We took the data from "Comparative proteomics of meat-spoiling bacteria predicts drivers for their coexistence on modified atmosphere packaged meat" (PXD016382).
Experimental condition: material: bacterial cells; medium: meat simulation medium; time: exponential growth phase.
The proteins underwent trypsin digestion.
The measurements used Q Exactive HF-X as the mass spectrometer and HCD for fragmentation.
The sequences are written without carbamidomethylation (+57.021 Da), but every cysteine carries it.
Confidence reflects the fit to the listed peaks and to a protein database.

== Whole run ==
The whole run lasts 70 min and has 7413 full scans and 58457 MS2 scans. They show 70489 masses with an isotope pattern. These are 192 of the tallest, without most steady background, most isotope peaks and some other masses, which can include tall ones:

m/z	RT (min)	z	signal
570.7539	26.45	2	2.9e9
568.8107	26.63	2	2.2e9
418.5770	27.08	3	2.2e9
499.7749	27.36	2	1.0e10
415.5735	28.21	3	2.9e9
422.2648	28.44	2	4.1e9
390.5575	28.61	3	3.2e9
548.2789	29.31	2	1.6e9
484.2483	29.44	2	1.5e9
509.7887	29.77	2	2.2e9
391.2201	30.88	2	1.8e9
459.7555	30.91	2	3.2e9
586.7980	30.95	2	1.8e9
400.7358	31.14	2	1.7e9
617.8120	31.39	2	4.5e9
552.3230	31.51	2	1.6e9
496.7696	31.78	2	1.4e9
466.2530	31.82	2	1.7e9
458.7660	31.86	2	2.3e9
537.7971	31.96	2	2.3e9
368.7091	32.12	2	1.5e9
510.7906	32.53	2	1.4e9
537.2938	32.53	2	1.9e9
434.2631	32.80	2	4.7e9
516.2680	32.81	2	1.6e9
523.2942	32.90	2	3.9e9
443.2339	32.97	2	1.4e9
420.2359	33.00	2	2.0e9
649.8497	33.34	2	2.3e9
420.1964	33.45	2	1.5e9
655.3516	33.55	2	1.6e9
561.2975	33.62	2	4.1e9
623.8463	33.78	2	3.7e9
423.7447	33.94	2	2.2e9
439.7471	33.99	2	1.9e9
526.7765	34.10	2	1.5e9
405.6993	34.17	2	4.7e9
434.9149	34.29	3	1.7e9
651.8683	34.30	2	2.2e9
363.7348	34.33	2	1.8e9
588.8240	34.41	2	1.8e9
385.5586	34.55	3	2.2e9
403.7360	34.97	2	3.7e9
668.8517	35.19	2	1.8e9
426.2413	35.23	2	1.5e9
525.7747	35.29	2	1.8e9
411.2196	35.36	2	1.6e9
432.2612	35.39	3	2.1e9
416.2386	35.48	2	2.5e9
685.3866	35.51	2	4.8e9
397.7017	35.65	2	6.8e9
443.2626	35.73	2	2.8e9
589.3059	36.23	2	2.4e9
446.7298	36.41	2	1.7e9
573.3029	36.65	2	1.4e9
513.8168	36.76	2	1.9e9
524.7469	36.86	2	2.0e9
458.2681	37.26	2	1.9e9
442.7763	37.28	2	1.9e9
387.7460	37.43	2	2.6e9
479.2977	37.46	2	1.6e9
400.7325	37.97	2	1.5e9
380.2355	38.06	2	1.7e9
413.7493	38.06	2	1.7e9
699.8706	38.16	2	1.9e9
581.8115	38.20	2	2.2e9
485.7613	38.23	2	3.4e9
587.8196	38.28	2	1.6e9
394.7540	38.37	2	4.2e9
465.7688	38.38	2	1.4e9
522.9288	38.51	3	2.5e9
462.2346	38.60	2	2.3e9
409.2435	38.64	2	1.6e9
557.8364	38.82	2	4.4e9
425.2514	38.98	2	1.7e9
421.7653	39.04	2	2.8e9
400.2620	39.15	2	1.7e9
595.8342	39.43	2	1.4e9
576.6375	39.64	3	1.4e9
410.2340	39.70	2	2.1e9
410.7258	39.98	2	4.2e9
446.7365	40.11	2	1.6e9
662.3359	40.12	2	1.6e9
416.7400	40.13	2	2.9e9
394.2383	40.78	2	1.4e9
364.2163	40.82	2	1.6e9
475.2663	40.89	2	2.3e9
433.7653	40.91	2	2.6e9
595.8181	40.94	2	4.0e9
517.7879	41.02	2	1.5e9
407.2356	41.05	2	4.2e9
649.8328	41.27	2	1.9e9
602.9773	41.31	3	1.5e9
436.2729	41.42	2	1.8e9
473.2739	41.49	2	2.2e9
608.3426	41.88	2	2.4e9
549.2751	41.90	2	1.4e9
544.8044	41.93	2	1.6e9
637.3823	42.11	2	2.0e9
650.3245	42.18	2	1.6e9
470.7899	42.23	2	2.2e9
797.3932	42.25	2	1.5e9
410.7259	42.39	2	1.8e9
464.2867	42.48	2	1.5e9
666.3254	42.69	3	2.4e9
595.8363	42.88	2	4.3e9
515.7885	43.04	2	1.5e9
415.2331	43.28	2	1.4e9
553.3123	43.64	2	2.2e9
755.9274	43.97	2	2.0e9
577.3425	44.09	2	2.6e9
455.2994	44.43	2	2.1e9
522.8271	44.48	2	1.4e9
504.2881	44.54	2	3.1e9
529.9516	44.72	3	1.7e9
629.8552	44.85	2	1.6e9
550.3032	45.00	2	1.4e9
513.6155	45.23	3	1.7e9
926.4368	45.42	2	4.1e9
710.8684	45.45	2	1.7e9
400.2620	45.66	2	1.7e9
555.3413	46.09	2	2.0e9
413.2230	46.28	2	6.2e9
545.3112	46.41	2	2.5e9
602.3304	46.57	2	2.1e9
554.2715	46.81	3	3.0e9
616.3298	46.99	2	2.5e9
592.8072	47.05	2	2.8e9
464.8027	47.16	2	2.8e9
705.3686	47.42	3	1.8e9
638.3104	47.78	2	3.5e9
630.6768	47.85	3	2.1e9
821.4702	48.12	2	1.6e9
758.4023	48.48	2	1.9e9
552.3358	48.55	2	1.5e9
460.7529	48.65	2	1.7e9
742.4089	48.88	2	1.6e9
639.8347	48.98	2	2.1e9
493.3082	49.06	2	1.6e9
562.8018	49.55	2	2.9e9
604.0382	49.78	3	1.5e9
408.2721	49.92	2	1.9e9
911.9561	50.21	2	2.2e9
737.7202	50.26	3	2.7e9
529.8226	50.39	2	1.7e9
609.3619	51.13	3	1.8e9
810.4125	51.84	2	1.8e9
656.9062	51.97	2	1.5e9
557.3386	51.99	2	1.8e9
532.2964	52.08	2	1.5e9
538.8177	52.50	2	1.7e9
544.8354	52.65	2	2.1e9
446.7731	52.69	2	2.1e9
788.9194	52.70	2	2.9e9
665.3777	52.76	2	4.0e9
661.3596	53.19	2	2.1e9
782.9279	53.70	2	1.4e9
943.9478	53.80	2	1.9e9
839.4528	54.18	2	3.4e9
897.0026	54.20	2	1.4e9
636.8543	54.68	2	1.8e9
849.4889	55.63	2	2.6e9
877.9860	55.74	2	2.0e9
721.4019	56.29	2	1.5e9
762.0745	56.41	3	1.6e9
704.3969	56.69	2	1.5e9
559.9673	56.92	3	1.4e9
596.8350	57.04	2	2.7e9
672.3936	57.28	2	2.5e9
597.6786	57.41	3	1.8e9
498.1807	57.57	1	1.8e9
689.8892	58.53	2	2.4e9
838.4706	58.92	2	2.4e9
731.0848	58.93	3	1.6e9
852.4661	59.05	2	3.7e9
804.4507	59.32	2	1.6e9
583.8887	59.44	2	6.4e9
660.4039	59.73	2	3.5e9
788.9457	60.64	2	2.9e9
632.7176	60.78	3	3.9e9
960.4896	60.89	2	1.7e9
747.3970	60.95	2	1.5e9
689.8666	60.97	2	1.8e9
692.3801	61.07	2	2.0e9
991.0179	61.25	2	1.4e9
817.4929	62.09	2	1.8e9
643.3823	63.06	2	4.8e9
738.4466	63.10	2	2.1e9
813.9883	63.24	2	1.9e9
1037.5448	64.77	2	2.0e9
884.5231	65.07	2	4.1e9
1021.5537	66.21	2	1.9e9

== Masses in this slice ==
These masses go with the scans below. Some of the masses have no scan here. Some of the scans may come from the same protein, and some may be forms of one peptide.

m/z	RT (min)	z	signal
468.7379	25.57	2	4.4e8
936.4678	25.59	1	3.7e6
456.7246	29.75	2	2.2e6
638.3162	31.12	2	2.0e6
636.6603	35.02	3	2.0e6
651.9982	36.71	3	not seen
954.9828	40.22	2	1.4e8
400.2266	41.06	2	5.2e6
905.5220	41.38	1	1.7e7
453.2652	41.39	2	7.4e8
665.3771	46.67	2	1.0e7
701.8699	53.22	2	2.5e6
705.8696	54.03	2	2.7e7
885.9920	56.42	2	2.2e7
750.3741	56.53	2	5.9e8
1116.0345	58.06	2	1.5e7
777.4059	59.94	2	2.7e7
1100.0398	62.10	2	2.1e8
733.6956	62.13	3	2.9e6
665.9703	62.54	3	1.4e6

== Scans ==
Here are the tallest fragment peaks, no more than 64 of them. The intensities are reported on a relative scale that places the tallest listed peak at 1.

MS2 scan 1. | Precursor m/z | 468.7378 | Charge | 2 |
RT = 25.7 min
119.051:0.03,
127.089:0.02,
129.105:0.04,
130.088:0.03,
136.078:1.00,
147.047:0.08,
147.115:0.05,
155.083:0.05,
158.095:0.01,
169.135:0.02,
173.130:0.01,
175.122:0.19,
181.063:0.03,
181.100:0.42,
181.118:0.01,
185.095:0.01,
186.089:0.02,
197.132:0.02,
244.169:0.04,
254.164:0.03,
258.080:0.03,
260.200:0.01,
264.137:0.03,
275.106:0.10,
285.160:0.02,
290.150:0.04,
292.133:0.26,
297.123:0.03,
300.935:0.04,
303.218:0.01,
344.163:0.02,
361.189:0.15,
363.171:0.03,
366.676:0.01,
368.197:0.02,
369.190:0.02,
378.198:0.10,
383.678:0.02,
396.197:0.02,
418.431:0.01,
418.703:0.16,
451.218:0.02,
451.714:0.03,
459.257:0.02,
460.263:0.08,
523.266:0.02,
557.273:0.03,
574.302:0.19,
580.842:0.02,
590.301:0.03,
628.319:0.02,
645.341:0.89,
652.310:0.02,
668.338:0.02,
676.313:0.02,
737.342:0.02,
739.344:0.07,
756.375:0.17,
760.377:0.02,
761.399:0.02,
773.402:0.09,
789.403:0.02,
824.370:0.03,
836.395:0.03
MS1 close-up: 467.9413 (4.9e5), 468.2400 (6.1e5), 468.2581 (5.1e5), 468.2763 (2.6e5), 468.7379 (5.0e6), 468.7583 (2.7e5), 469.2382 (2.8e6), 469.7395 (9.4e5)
ID: YQANVADR
How sure: very high, 99%
Fragment annotation: y1 (175.12); y2 (290.15); y3 (361.19); y4 (460.26); y5 (574.30); y6 (645.34); y7 (773.40); b2 (292.13); b3 (363.17); y1-NH3 (158.10); y3-NH3 (344.16); y5-NH3 (557.27); y6-NH3 (628.32); y7-NH3 (756.38); y7-H2O 2+ (378.20); b2-NH3 (275.11); a2 (264.14); internal-AN (186.09); internal-ANV (285.16); imm. Y (136.08)

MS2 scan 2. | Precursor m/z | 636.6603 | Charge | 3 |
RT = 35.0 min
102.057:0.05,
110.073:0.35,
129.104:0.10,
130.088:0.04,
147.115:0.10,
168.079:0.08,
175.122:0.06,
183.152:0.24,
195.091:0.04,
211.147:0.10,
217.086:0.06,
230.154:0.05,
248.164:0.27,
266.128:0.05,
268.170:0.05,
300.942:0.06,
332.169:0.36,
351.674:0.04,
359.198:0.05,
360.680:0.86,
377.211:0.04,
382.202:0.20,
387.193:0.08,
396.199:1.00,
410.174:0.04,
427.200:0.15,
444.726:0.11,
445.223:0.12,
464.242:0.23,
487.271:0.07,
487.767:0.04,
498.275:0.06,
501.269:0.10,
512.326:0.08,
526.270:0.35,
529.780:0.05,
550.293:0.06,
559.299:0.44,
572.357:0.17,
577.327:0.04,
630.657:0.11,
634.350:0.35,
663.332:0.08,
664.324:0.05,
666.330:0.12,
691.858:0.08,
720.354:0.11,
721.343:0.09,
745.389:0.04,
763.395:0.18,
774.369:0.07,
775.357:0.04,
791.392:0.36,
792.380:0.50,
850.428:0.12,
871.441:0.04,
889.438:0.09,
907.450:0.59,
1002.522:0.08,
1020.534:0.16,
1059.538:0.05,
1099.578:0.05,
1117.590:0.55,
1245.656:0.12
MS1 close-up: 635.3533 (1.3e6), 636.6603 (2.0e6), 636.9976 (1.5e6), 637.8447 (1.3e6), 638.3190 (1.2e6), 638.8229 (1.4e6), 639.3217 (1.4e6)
ID: QGT[Dehydrated]SAVHGAPLGSEGISETK
How sure: low, 45%
Also possible: QGTS[Dehydrated]AVHGAPLGSEGISETK [low, 40%]
The doubt is over which residue is modified.
Fragment annotation (best match): y1 (147.12); y2 (248.16); y3 (377.21); y4 (464.24); y5 (577.33); y6 (634.35); y7 (763.40); y7 2+ (382.20); y8 (850.43); y9 (907.45); y10 (1020.53); y11 (1117.59); y11 2+ (559.30); y13 (1245.66); y14 2+ (691.86); b5 (427.20); b6 (526.27); b7 (663.33); b7 2+ (332.17); b8 (720.35); b8 2+ (360.68); b9 (791.39); b9 2+ (396.20); b10 2+ (444.73); b11 2+ (501.27); b12 2+ (529.78); b15 2+ (666.33); y1-H2O (129.10); y1-NH3 (130.09); y2-H2O (230.15); y3-H2O (359.20); y7-H2O (745.39); y9-H2O (889.44); y9-H2O 2+ (445.22); y10-H2O (1002.52); y11-H2O (1099.58); y11-H2O 2+ (550.29); b2-H2O (168.08); b5-NH3 (410.17); b8-H2O 2+ (351.67); b9-NH3 (774.37); b9-H2O 2+ (387.19); a6 (498.28); precursor-H2O 3+ (630.66); internal-PL-CO (183.15); internal-HG (195.09); internal-PL (211.15); internal-SE (217.09); internal-HGA (266.13); internal-PLG (268.17); imm. E (102.06); imm. H (110.07)

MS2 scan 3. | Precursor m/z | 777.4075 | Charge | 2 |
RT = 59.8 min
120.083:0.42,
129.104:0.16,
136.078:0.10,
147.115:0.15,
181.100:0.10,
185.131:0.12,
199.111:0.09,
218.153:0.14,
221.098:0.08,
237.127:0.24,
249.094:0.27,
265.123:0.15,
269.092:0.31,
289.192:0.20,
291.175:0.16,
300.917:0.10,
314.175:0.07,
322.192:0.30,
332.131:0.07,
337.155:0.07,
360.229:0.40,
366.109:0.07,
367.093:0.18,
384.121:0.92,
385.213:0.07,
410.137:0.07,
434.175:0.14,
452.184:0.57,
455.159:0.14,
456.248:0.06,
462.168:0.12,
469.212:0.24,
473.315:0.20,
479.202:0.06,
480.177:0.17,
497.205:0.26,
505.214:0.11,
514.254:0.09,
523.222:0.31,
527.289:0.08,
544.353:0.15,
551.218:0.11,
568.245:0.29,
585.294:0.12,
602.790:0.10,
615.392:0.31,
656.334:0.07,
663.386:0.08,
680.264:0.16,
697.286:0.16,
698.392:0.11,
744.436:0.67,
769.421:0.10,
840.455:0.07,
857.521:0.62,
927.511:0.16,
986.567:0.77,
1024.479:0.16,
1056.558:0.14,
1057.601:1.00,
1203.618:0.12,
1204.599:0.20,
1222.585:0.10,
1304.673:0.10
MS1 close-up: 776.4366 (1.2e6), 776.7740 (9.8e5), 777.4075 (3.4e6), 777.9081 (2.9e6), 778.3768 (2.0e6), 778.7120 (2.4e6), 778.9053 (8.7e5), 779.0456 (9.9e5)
ID: D[Dehydrated]GNDLAEIEAAIAAAK
How sure: moderate, 75%
Also possible: DGND[Dehydrated]LAEIEAAIAAAK [very low, 10%]
The doubt is over which residue is modified.
Fragment annotation (best match): y1 (147.12); y2 (218.15); y3 (289.19); y4 (360.23); y5 (473.32); y6 (544.35); y7 (615.39); y8 (744.44); y9 (857.52); y10 (986.57); y11 (1057.60); b3 (269.09); b4 (384.12); b5 (497.21); b6 (568.25); b7 (697.29); y1-H2O (129.10); b4-H2O (366.11); b4-NH3 (367.09); b5-NH3 (480.18); b6-NH3 (551.22); b7-NH3 (680.26); a5 (469.21); internal-LA (185.13); internal-LAE (314.18); internal-IEAA (385.21)

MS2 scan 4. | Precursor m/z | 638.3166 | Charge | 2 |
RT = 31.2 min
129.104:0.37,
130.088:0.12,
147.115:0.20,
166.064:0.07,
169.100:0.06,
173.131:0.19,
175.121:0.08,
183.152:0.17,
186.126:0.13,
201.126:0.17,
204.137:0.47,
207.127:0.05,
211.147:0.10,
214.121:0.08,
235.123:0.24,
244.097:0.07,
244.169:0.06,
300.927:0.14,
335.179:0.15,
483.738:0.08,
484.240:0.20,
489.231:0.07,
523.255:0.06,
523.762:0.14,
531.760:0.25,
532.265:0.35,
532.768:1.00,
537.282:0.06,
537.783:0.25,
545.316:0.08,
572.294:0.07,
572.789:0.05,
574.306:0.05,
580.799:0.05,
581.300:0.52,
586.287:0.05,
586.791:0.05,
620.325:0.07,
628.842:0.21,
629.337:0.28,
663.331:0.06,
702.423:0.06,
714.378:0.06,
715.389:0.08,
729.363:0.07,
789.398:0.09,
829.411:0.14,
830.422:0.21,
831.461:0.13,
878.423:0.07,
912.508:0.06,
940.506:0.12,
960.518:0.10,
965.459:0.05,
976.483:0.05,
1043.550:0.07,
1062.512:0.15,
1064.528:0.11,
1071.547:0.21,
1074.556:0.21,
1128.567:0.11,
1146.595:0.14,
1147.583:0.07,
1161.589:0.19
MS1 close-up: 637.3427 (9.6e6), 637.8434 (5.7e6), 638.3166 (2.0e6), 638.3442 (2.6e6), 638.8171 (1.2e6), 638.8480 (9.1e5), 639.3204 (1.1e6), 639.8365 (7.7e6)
ID: VNPSNTTWSNR
How sure: high, 85%
Fragment annotation: y1 (175.12); y5 (663.33); y7 (878.42); y8 (965.46); y9 (1062.51); y9 2+ (531.76); b2 (214.12); a2 (186.13)

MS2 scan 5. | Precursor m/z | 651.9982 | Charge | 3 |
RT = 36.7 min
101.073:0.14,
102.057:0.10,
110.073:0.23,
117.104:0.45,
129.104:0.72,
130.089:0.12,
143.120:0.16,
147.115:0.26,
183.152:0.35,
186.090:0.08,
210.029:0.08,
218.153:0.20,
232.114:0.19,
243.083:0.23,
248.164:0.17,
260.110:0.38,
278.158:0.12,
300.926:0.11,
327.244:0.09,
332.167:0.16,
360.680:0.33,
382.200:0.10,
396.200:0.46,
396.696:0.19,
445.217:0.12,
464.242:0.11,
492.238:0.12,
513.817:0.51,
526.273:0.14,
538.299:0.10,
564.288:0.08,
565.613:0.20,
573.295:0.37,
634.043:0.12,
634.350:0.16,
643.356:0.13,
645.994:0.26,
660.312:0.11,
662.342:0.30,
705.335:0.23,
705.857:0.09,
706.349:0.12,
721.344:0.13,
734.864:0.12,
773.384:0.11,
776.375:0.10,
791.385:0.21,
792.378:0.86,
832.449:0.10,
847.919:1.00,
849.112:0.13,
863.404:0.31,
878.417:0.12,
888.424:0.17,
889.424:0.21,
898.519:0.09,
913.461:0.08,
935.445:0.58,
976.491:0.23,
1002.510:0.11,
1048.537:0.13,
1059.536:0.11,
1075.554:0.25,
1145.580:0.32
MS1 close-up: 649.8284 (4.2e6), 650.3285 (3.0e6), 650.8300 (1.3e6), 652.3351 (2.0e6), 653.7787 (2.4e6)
ID: QGTSAVHGAPLGSEGIS[Formyl]ETK
How sure: low, 55%
Also possible: QGTSAVHGAPLGS[Formyl]EGISETK [very low, 25%]
The doubt is over which residue is modified.
Fragment annotation (best match): y1 (147.12); y2 (248.16); y4 (492.24); y6 (662.34); y7 (791.39); y7 2+ (396.20); y8 (878.42); y9 (935.45); y10 (1048.54); y11 (1145.58); y11 2+ (573.30); y14 2+ (705.86); y19 2+ (913.46); b2 (186.09); y1-H2O (129.10); y1-NH3 (130.09); y7-H2O (773.38); y11-H2O 2+ (564.29); b6-H2O (526.27); b7-H2O 2+ (332.17); b8-NH3 (721.34); b8-H2O 2+ (360.68); b9-NH3 (792.38); b9-NH3 2+ (396.70); b10-NH3 (889.42); b10-NH3 2+ (445.22); b11-NH3 (1002.51); b12-NH3 (1059.54); a1 (101.07); precursor-H2O 3+ (645.99); imm. E (102.06); imm. H (110.07)

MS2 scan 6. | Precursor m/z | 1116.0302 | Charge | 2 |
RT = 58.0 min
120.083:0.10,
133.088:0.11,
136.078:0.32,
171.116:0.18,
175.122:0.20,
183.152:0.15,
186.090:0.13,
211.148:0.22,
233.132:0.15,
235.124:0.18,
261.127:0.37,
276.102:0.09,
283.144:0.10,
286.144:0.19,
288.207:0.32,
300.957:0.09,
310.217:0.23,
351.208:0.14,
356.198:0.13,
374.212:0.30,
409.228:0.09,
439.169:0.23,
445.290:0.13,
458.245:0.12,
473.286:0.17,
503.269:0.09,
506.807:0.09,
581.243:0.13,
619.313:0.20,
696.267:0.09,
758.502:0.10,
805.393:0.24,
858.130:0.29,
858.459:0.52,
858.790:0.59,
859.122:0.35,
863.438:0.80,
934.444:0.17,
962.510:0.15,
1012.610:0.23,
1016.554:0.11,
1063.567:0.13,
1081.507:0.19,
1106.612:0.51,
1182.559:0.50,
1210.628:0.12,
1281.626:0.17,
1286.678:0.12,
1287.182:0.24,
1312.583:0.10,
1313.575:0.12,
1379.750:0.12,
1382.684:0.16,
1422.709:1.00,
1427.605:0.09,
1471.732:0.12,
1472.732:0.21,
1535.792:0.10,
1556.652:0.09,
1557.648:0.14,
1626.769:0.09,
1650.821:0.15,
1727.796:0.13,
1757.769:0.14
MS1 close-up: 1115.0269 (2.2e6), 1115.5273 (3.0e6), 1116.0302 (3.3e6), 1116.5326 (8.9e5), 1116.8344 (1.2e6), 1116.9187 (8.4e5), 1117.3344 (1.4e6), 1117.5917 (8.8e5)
ID: VAANFTDETVTFEWSEDIR at M+1
How sure: high, 90%
Fragment annotation: y1 (175.12); y2 (288.21); y5 (619.31); y6 (805.39); y7 (934.44); y8 (1081.51); y9 (1182.56); y10 (1281.63); y11 (1382.68); y13 (1626.77); y14 (1727.80); b2 (171.12); b4 (356.20); b5 (503.27); imm. F (120.08)

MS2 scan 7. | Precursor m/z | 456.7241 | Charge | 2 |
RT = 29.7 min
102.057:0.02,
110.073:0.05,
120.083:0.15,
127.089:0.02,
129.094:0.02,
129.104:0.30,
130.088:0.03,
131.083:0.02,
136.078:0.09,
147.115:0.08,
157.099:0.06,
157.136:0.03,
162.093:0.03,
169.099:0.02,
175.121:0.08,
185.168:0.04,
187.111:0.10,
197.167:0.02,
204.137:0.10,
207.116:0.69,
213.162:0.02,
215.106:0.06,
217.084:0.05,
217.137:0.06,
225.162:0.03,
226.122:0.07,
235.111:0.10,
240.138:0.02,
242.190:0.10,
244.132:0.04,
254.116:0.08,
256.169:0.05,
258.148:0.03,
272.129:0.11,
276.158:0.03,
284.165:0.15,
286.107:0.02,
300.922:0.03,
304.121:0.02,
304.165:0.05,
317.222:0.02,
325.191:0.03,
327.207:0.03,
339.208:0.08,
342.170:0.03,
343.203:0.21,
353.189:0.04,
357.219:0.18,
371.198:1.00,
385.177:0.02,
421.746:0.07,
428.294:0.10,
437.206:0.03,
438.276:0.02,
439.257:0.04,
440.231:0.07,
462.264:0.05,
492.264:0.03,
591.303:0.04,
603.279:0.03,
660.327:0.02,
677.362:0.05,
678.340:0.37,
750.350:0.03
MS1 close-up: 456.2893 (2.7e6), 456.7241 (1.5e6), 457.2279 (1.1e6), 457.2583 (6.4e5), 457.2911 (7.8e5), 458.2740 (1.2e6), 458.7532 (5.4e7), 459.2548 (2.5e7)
ID: SFSESVQ[Deamidated]K
How sure: very high, 99%
Fragment annotation: y1 (147.12); y2 (276.16); y4 (462.26); y5 (591.30); y6 (678.34); b2 (235.11); y1-H2O (129.10); y1-NH3 (130.09); y2-H2O (258.15); y3-H2O (357.22); y6-H2O (660.33); a2 (207.12); imm. E (102.06); imm. F (120.08)

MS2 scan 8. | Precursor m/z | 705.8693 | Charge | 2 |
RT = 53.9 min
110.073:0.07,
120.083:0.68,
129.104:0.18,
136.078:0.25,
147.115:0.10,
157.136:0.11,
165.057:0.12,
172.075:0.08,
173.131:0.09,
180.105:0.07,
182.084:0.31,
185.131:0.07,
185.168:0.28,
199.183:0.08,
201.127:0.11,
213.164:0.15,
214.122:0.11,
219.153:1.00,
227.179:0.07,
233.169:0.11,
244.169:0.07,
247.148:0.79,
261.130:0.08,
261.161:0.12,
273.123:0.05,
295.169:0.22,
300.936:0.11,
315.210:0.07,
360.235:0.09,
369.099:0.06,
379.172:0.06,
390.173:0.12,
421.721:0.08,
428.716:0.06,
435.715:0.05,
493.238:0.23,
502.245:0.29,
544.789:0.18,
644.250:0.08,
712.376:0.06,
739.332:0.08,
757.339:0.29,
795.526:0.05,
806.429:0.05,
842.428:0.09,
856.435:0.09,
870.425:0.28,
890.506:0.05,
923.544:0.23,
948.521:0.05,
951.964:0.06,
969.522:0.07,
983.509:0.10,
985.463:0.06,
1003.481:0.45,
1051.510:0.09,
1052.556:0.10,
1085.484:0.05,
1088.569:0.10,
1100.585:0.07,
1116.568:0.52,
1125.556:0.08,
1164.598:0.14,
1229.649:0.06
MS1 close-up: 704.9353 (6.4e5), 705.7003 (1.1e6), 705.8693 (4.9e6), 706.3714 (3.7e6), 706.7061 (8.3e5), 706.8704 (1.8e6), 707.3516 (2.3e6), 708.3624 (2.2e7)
ID: FVLSAGHGSM[Oxidation]LLY
How sure: very high, 98%
Fragment annotation: y1 (182.08); y2 (295.17); y10 (1051.51); y11 (1164.60); b2 (247.15); b3 (360.24); b9 (856.44); b10 (1003.48); b10 2+ (502.25); b11 (1116.57); b12 (1229.65); y11-CH4SO (1100.59); b10-H2O (985.46); b10-H2O 2+ (493.24); a2 (219.15); a11 (1088.57); internal-LS-CO (173.13); internal-VL-CO (185.17); internal-LL-CO (199.18); internal-LS (201.13); internal-VL (213.16); internal-LL (227.18); internal-M[Oxidation]L (261.13); imm. H (110.07); imm. F (120.08); imm. Y (136.08)

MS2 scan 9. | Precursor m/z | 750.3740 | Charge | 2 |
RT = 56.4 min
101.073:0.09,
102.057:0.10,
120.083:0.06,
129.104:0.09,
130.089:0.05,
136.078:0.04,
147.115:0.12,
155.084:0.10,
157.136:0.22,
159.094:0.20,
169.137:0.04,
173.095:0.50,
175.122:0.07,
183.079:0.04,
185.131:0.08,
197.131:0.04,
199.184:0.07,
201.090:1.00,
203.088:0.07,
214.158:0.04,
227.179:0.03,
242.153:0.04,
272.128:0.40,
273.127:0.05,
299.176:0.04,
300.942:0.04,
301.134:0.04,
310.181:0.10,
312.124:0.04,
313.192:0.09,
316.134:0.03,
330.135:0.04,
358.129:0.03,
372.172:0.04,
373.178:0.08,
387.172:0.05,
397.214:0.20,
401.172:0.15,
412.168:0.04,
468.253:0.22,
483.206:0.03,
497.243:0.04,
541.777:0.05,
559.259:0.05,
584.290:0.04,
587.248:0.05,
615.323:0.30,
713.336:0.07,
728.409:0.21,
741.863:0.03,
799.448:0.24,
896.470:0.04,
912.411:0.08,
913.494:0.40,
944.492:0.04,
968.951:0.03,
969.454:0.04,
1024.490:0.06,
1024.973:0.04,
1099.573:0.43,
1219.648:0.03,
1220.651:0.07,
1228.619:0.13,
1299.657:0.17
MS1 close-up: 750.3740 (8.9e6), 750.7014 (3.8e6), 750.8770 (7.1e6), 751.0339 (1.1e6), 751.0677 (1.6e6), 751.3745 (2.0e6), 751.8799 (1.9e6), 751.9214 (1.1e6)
ID: AEAEWNALFASYK
How sure: very high, 99%
Fragment annotation: y1 (147.12); y2 (310.18); y3 (397.21); y4 (468.25); y5 (615.32); y6 (728.41); y7 (799.45); y8 (913.49); y9 (1099.57); y10 (1228.62); y11 (1299.66); b2 (201.09); b3 (272.13); b4 (401.17); y1-H2O (129.10); y1-NH3 (130.09); y8-NH3 (896.47); y9-NH3 2+ (541.78); b2-H2O (183.08); a2 (173.10); a4 (373.18); precursor-NH3 2+ (741.86); internal-AL-CO (157.14); internal-AL (185.13); internal-NAL (299.18); internal-WN (301.13); internal-EAE-H2O (312.12); internal-EW (316.13); internal-EAE (330.14); internal-WNA (372.17); internal-AEW (387.17); imm. E (102.06); imm. F (120.08); imm. Y (136.08); imm. W (159.09)

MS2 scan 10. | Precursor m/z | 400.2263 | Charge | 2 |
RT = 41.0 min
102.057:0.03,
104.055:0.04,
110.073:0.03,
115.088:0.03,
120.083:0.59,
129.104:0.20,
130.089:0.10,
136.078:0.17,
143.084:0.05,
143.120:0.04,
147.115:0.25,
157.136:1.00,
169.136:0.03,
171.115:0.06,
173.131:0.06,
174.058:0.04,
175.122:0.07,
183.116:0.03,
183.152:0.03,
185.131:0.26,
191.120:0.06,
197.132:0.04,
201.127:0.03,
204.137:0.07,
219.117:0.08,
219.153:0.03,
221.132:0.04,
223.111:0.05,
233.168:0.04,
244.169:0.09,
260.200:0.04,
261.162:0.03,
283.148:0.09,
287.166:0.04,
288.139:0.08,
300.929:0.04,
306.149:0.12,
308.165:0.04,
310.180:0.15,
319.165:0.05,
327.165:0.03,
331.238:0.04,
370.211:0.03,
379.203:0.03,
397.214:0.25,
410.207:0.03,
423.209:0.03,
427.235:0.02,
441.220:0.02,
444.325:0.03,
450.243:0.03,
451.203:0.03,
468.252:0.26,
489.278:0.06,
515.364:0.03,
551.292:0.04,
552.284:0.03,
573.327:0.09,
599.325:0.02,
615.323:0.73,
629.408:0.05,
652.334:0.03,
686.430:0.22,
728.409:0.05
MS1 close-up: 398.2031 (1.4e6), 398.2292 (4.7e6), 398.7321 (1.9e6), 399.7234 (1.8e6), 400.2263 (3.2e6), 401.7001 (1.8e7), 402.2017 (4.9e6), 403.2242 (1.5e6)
Relative to scan 9, the neutral mass is about 700.30 Da lighter. The peaks in common include scan 9's y1, y2, y3, y4, y5 and y6.
ID: ALFASYK
How sure: very high, 99%
Fragment annotation: y1 (147.12); y2 (310.18); y3 (397.21); y4 (468.25); y5 (615.32); y5 2+ (308.17); y6 (728.41); b2 (185.13); y1-H2O (129.10); y1-NH3 (130.09); y3-H2O (379.20); y4-H2O (450.24); a2 (157.14); internal-FA-CO (191.12); internal-FA (219.12); internal-LF-CO (233.17); internal-LF (261.16); internal-FAS-H2O (288.14); internal-FAS (306.15); imm. F (120.08); imm. Y (136.08)

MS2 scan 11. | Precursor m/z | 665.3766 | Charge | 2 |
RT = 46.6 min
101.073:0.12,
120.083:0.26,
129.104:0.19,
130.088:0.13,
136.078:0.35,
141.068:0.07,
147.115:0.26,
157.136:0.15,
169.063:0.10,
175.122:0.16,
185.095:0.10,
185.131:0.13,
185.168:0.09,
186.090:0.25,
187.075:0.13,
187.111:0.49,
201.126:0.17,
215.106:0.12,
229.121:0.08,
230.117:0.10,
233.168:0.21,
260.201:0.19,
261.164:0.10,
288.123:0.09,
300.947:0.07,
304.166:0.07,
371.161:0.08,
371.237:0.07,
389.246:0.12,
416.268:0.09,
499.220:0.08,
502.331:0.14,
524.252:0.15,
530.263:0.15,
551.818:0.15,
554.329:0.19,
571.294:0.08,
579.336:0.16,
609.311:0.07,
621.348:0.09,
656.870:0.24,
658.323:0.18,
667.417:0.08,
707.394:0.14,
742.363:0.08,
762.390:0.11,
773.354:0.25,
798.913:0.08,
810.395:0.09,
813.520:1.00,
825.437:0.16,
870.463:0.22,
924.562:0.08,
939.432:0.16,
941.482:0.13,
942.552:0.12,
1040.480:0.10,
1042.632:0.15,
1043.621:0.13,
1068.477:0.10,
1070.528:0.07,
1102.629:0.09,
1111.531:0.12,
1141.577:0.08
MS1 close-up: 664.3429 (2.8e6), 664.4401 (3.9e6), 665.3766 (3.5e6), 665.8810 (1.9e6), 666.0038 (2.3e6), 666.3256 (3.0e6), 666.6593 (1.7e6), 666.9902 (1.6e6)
ID: AN[Deamidated]TTQPTIIEIK
How sure: very high, 98%
Fragment annotation: y1 (147.12); y2 (260.20); y3 (389.25); y4 (502.33); y7 (813.52); y9 (1042.63); b2 (187.08); b3 (288.12); y1-H2O (129.10); y1-NH3 (130.09); y3-H2O (371.24); y8-NH3 (924.56); y11-NH3 2+ (621.35); b2-H2O (169.06); b4-H2O (371.16); b5-H2O (499.22); precursor-NH3 2+ (656.87); internal-PTIIE (554.33); internal-PTIIEI (667.42); imm. Q (101.07)

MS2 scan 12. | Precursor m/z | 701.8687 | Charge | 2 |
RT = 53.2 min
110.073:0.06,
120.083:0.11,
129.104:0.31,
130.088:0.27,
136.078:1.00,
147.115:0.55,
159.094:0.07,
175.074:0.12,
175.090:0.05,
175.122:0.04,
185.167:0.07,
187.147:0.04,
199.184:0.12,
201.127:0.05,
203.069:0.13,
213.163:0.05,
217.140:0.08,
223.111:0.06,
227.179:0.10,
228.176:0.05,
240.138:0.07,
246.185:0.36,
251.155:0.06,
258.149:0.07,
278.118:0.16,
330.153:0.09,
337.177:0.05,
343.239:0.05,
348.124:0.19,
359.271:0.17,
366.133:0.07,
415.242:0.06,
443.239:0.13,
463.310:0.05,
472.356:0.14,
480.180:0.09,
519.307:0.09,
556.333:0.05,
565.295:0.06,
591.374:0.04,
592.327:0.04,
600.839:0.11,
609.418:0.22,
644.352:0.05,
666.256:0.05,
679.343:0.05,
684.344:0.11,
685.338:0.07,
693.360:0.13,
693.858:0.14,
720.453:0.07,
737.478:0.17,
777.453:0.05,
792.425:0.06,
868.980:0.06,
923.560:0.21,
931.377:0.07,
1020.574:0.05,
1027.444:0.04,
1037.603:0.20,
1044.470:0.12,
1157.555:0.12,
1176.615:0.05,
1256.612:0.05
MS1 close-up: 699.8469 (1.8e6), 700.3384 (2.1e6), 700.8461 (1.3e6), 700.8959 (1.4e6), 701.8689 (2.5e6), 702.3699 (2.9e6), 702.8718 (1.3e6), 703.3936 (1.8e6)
ID: DSYNWQHLLVK
How sure: very high, 99%
Fragment annotation: y1 (147.12); y2 (246.19); y3 (359.27); y4 (472.36); y5 (609.42); y6 (737.48); y7 (923.56); y8 (1037.60); y8 2+ (519.31); y9 2+ (600.84); y10 2+ (644.35); b2 (203.07); b3 (366.13); b4 (480.18); b5 (666.26); b7 (931.38); b8 (1044.47); b9 (1157.56); y1-H2O (129.10); y1-NH3 (130.09); y2-H2O (228.18); y6-NH3 (720.45); y8-NH3 (1020.57); y9-NH3 2+ (592.33); b3-H2O (348.12); b8-NH3 (1027.44); a2 (175.07); precursor-NH3 2+ (693.36); internal-LV-CO (185.17); internal-LL-CO (199.18); internal-LV (213.16); internal-LL (227.18); internal-HL (251.16); internal-YN (278.12); internal-HLLV (463.31); internal-WQHL (565.30); imm. H (110.07); imm. Y (136.08); imm. W (159.09); precursor-NH3 2+ 13C (693.86)

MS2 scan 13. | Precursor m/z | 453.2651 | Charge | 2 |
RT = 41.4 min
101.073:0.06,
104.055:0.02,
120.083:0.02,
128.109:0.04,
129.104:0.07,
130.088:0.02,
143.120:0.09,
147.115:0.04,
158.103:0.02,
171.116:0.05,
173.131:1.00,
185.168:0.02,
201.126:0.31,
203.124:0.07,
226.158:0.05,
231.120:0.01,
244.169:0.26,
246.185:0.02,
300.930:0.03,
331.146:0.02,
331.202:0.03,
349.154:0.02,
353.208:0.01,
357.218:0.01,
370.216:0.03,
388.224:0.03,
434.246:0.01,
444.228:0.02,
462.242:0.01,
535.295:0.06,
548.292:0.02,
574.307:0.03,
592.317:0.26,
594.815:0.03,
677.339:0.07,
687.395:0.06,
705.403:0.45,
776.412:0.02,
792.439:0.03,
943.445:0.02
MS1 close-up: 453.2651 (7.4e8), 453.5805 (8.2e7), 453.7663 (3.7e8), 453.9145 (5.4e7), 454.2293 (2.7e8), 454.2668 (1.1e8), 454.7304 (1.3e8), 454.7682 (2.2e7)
ID: TVIGFGSPK
How sure: very high, 99%
Fragment annotation: y1 (147.12); y2 (244.17); y3 (331.20); y4 (388.22); y5 (535.30); y6 (592.32); y7 (705.40); y7 2+ (353.21); b2 (201.13); y1-H2O (129.10); y1-NH3 (130.09); y2-H2O (226.16); y4-H2O (370.22); y6-H2O (574.31); y7-H2O (687.40); a2 (173.13); internal-IG-CO (143.12); internal-IG (171.12); internal-GFGS (349.15); imm. F (120.08)

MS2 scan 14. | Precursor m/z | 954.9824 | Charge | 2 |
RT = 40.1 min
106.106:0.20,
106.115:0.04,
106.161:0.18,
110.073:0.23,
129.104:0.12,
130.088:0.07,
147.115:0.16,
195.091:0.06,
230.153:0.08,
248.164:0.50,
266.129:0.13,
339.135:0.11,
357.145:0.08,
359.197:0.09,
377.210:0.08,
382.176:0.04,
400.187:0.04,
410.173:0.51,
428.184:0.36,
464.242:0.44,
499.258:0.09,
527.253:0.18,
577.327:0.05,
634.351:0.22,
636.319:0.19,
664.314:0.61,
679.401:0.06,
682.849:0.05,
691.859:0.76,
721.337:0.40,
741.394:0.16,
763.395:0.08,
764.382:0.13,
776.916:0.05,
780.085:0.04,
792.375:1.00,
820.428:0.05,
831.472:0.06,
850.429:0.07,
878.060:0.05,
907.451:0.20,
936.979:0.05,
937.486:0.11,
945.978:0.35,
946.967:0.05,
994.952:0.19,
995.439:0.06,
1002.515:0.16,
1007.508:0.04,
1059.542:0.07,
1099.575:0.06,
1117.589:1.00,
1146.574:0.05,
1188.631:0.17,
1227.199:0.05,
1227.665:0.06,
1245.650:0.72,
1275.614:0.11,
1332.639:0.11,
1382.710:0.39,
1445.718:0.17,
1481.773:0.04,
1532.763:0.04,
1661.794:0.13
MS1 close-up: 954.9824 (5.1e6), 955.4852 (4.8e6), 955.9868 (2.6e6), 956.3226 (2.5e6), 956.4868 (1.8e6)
ID: [Gln->pyro-Glu]-QGTSAVHGAPLGSEGISETK
How sure: very high, 99%
Fragment annotation: y1 (147.12); y2 (248.16); y3 (377.21); y4 (464.24); y5 (577.33); y6 (634.35); y7 (763.40); y8 (850.43); y9 (907.45); y11 (1117.59); y12 (1188.63); y13 (1245.65); y14 (1382.71); y14 2+ (691.86); y15 (1481.77); y15 2+ (741.39); y16 2+ (776.92); y17 2+ (820.43); b4 (357.15); b5 (428.18); b6 (527.25); b7 (664.31); b8 (721.34); b9 (792.38); b11 (1002.52); b12 (1059.54); b13 (1146.57); b14 (1275.61); b15 (1332.64); b16 (1445.72); b17 (1532.76); b18 (1661.79); y1-H2O (129.10); y1-NH3 (130.09); y2-H2O (230.15); y3-H2O (359.20); y11-H2O (1099.58); y14-H2O 2+ (682.85); b4-H2O (339.14); b5-H2O (410.17); a5 (400.19); a6 (499.26); a7 (636.32); a9 (764.38); precursor-H2O 2+ (945.98); internal-HG (195.09); internal-HGA (266.13); imm. H (110.07)

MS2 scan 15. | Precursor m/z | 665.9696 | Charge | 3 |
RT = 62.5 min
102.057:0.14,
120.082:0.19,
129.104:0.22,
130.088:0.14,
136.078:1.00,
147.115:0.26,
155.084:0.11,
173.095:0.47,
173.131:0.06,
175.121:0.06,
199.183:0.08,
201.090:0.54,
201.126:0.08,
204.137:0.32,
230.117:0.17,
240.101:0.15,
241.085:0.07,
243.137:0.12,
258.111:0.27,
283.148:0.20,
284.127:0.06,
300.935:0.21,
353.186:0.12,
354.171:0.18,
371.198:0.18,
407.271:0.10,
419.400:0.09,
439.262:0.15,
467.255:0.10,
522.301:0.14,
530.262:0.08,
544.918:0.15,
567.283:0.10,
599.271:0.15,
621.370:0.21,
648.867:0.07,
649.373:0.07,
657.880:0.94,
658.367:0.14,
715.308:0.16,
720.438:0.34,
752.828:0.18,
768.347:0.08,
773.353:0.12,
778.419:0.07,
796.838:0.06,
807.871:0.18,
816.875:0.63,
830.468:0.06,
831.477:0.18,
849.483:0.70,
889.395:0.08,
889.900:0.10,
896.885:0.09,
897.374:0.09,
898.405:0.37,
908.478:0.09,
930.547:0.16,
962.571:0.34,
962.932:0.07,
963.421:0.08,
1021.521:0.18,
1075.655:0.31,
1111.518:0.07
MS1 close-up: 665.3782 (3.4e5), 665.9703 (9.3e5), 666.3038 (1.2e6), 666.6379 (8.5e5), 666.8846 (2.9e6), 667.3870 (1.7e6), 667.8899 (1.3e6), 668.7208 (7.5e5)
ID: AEYPELAQQFVDSFEGK plus a calcium ion in place of two protons (+37.947 Da), site not determined
How sure: low, 40%
Fragment annotation: y1 (147.12); y2 (204.14); y5 (567.28); y13 2+ (768.35); y14 2+ (816.88); y14 3+ (544.92); y15 2+ (898.41); y15 3+ (599.27); y16 2+ (962.93); b2 (201.09); y1-H2O (129.10); y1-NH3 (130.09); y14-H2O 2+ (807.87); y15-H2O 2+ (889.40); y15-NH3 2+ (889.90); a2 (173.10); imm. E (102.06); imm. F (120.08); imm. Y (136.08)

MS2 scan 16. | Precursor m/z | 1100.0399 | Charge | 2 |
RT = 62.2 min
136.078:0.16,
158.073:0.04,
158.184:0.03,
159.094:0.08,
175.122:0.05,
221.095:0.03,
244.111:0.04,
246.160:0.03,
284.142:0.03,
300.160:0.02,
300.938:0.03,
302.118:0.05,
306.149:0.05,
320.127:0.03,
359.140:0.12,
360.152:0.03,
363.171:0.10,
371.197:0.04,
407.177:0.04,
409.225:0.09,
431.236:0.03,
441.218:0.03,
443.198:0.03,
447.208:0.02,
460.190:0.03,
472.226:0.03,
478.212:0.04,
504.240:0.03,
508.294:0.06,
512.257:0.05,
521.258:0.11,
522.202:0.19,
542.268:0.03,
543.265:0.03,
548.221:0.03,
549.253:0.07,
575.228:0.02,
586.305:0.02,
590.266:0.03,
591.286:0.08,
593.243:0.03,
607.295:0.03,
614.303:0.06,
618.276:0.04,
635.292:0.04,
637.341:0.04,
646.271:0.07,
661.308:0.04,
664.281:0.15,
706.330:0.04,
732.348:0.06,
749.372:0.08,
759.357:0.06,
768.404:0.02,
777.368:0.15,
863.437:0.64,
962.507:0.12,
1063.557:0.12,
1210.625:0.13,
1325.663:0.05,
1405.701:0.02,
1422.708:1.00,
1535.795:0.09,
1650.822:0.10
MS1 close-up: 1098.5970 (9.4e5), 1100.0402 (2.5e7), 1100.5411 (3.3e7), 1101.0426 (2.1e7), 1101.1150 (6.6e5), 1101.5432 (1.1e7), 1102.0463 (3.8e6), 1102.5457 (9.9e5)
ID: AAYGWDLPDFTVPEEVYAR
How sure: very high, 99%
Fragment annotation: y1 (175.12); y2 (246.16); y3 (409.23); y4 (508.29); y5 (637.34); y7 (863.44); y8 (962.51); y9 (1063.56); y10 (1210.63); y11 (1325.66); y12 (1422.71); y13 (1535.80); y13 2+ (768.40); y14 (1650.82); b3 (306.15); b4 (363.17); b5 (549.25); b6 (664.28); b7 (777.37); b6-H2O (646.27); b7-H2O (759.36); a5 (521.26); a7 (749.37); internal-YG (221.10); internal-GW (244.11); internal-WD (302.12); internal-GWD (359.14); internal-YGW (407.18); internal-GWDL (472.23); internal-AYGW (478.21); internal-WDLP (512.26); internal-YGWD (522.20); imm. Y (136.08); imm. W (159.09)

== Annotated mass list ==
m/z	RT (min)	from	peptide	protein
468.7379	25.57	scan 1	YQANVADR	tkt
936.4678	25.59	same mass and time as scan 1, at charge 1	YQANVADR	tkt
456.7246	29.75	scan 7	SFSESVQ[Deamidated]K	tkt
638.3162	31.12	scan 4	VNPSNTTWSNR	tkt
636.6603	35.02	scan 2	QGT[Dehydrated]SAVHGAPLGSEGISETK (site uncertain)	tkt
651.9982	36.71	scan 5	QGTSAVHGAPLGSEGIS[Formyl]ETK (site uncertain)	tkt
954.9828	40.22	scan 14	[Gln->pyro-Glu]-QGTSAVHGAPLGSEGISETK	tkt
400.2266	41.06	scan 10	ALFASYK	tkt
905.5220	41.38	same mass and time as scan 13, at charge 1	TVIGFGSPK	tkt
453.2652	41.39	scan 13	TVIGFGSPK	tkt
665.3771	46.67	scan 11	AN[Deamidated]TTQPTIIEIK	tkt
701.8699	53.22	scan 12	DSYNWQHLLVK	tkt
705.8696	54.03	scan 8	FVLSAGHGSM[Oxidation]LLY	tkt
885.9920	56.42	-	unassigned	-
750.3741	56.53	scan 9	AEAEWNALFASYK	tkt
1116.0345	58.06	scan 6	VAANFTDETVTFEWSEDIR at M+1	treC
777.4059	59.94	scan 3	D[Dehydrated]GNDLAEIEAAIAAAK (site uncertain)	tkt
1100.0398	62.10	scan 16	AAYGWDLPDFTVPEEVYAR	tkt
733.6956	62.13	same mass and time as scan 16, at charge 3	AAYGWDLPDFTVPEEVYAR	tkt
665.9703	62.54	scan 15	AEYPELAQQFVDSFEGK and a calcium ion in place of two protons (+37.947 Da), position not fixed by the fragments (only a guess)	tkt, if the peptide is right

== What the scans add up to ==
- Scans 1, 2, 3, 4, 5, 7, 8, 9, 10, 11, 12, 13, 14 and 16: 12 peptides of Transketolase (tkt, A0A1D2K664). These scans cover residues 49-59, 62-74, 198-205, 208-302 and 306-318 of its 663 residues. Scan 15 may belong here too.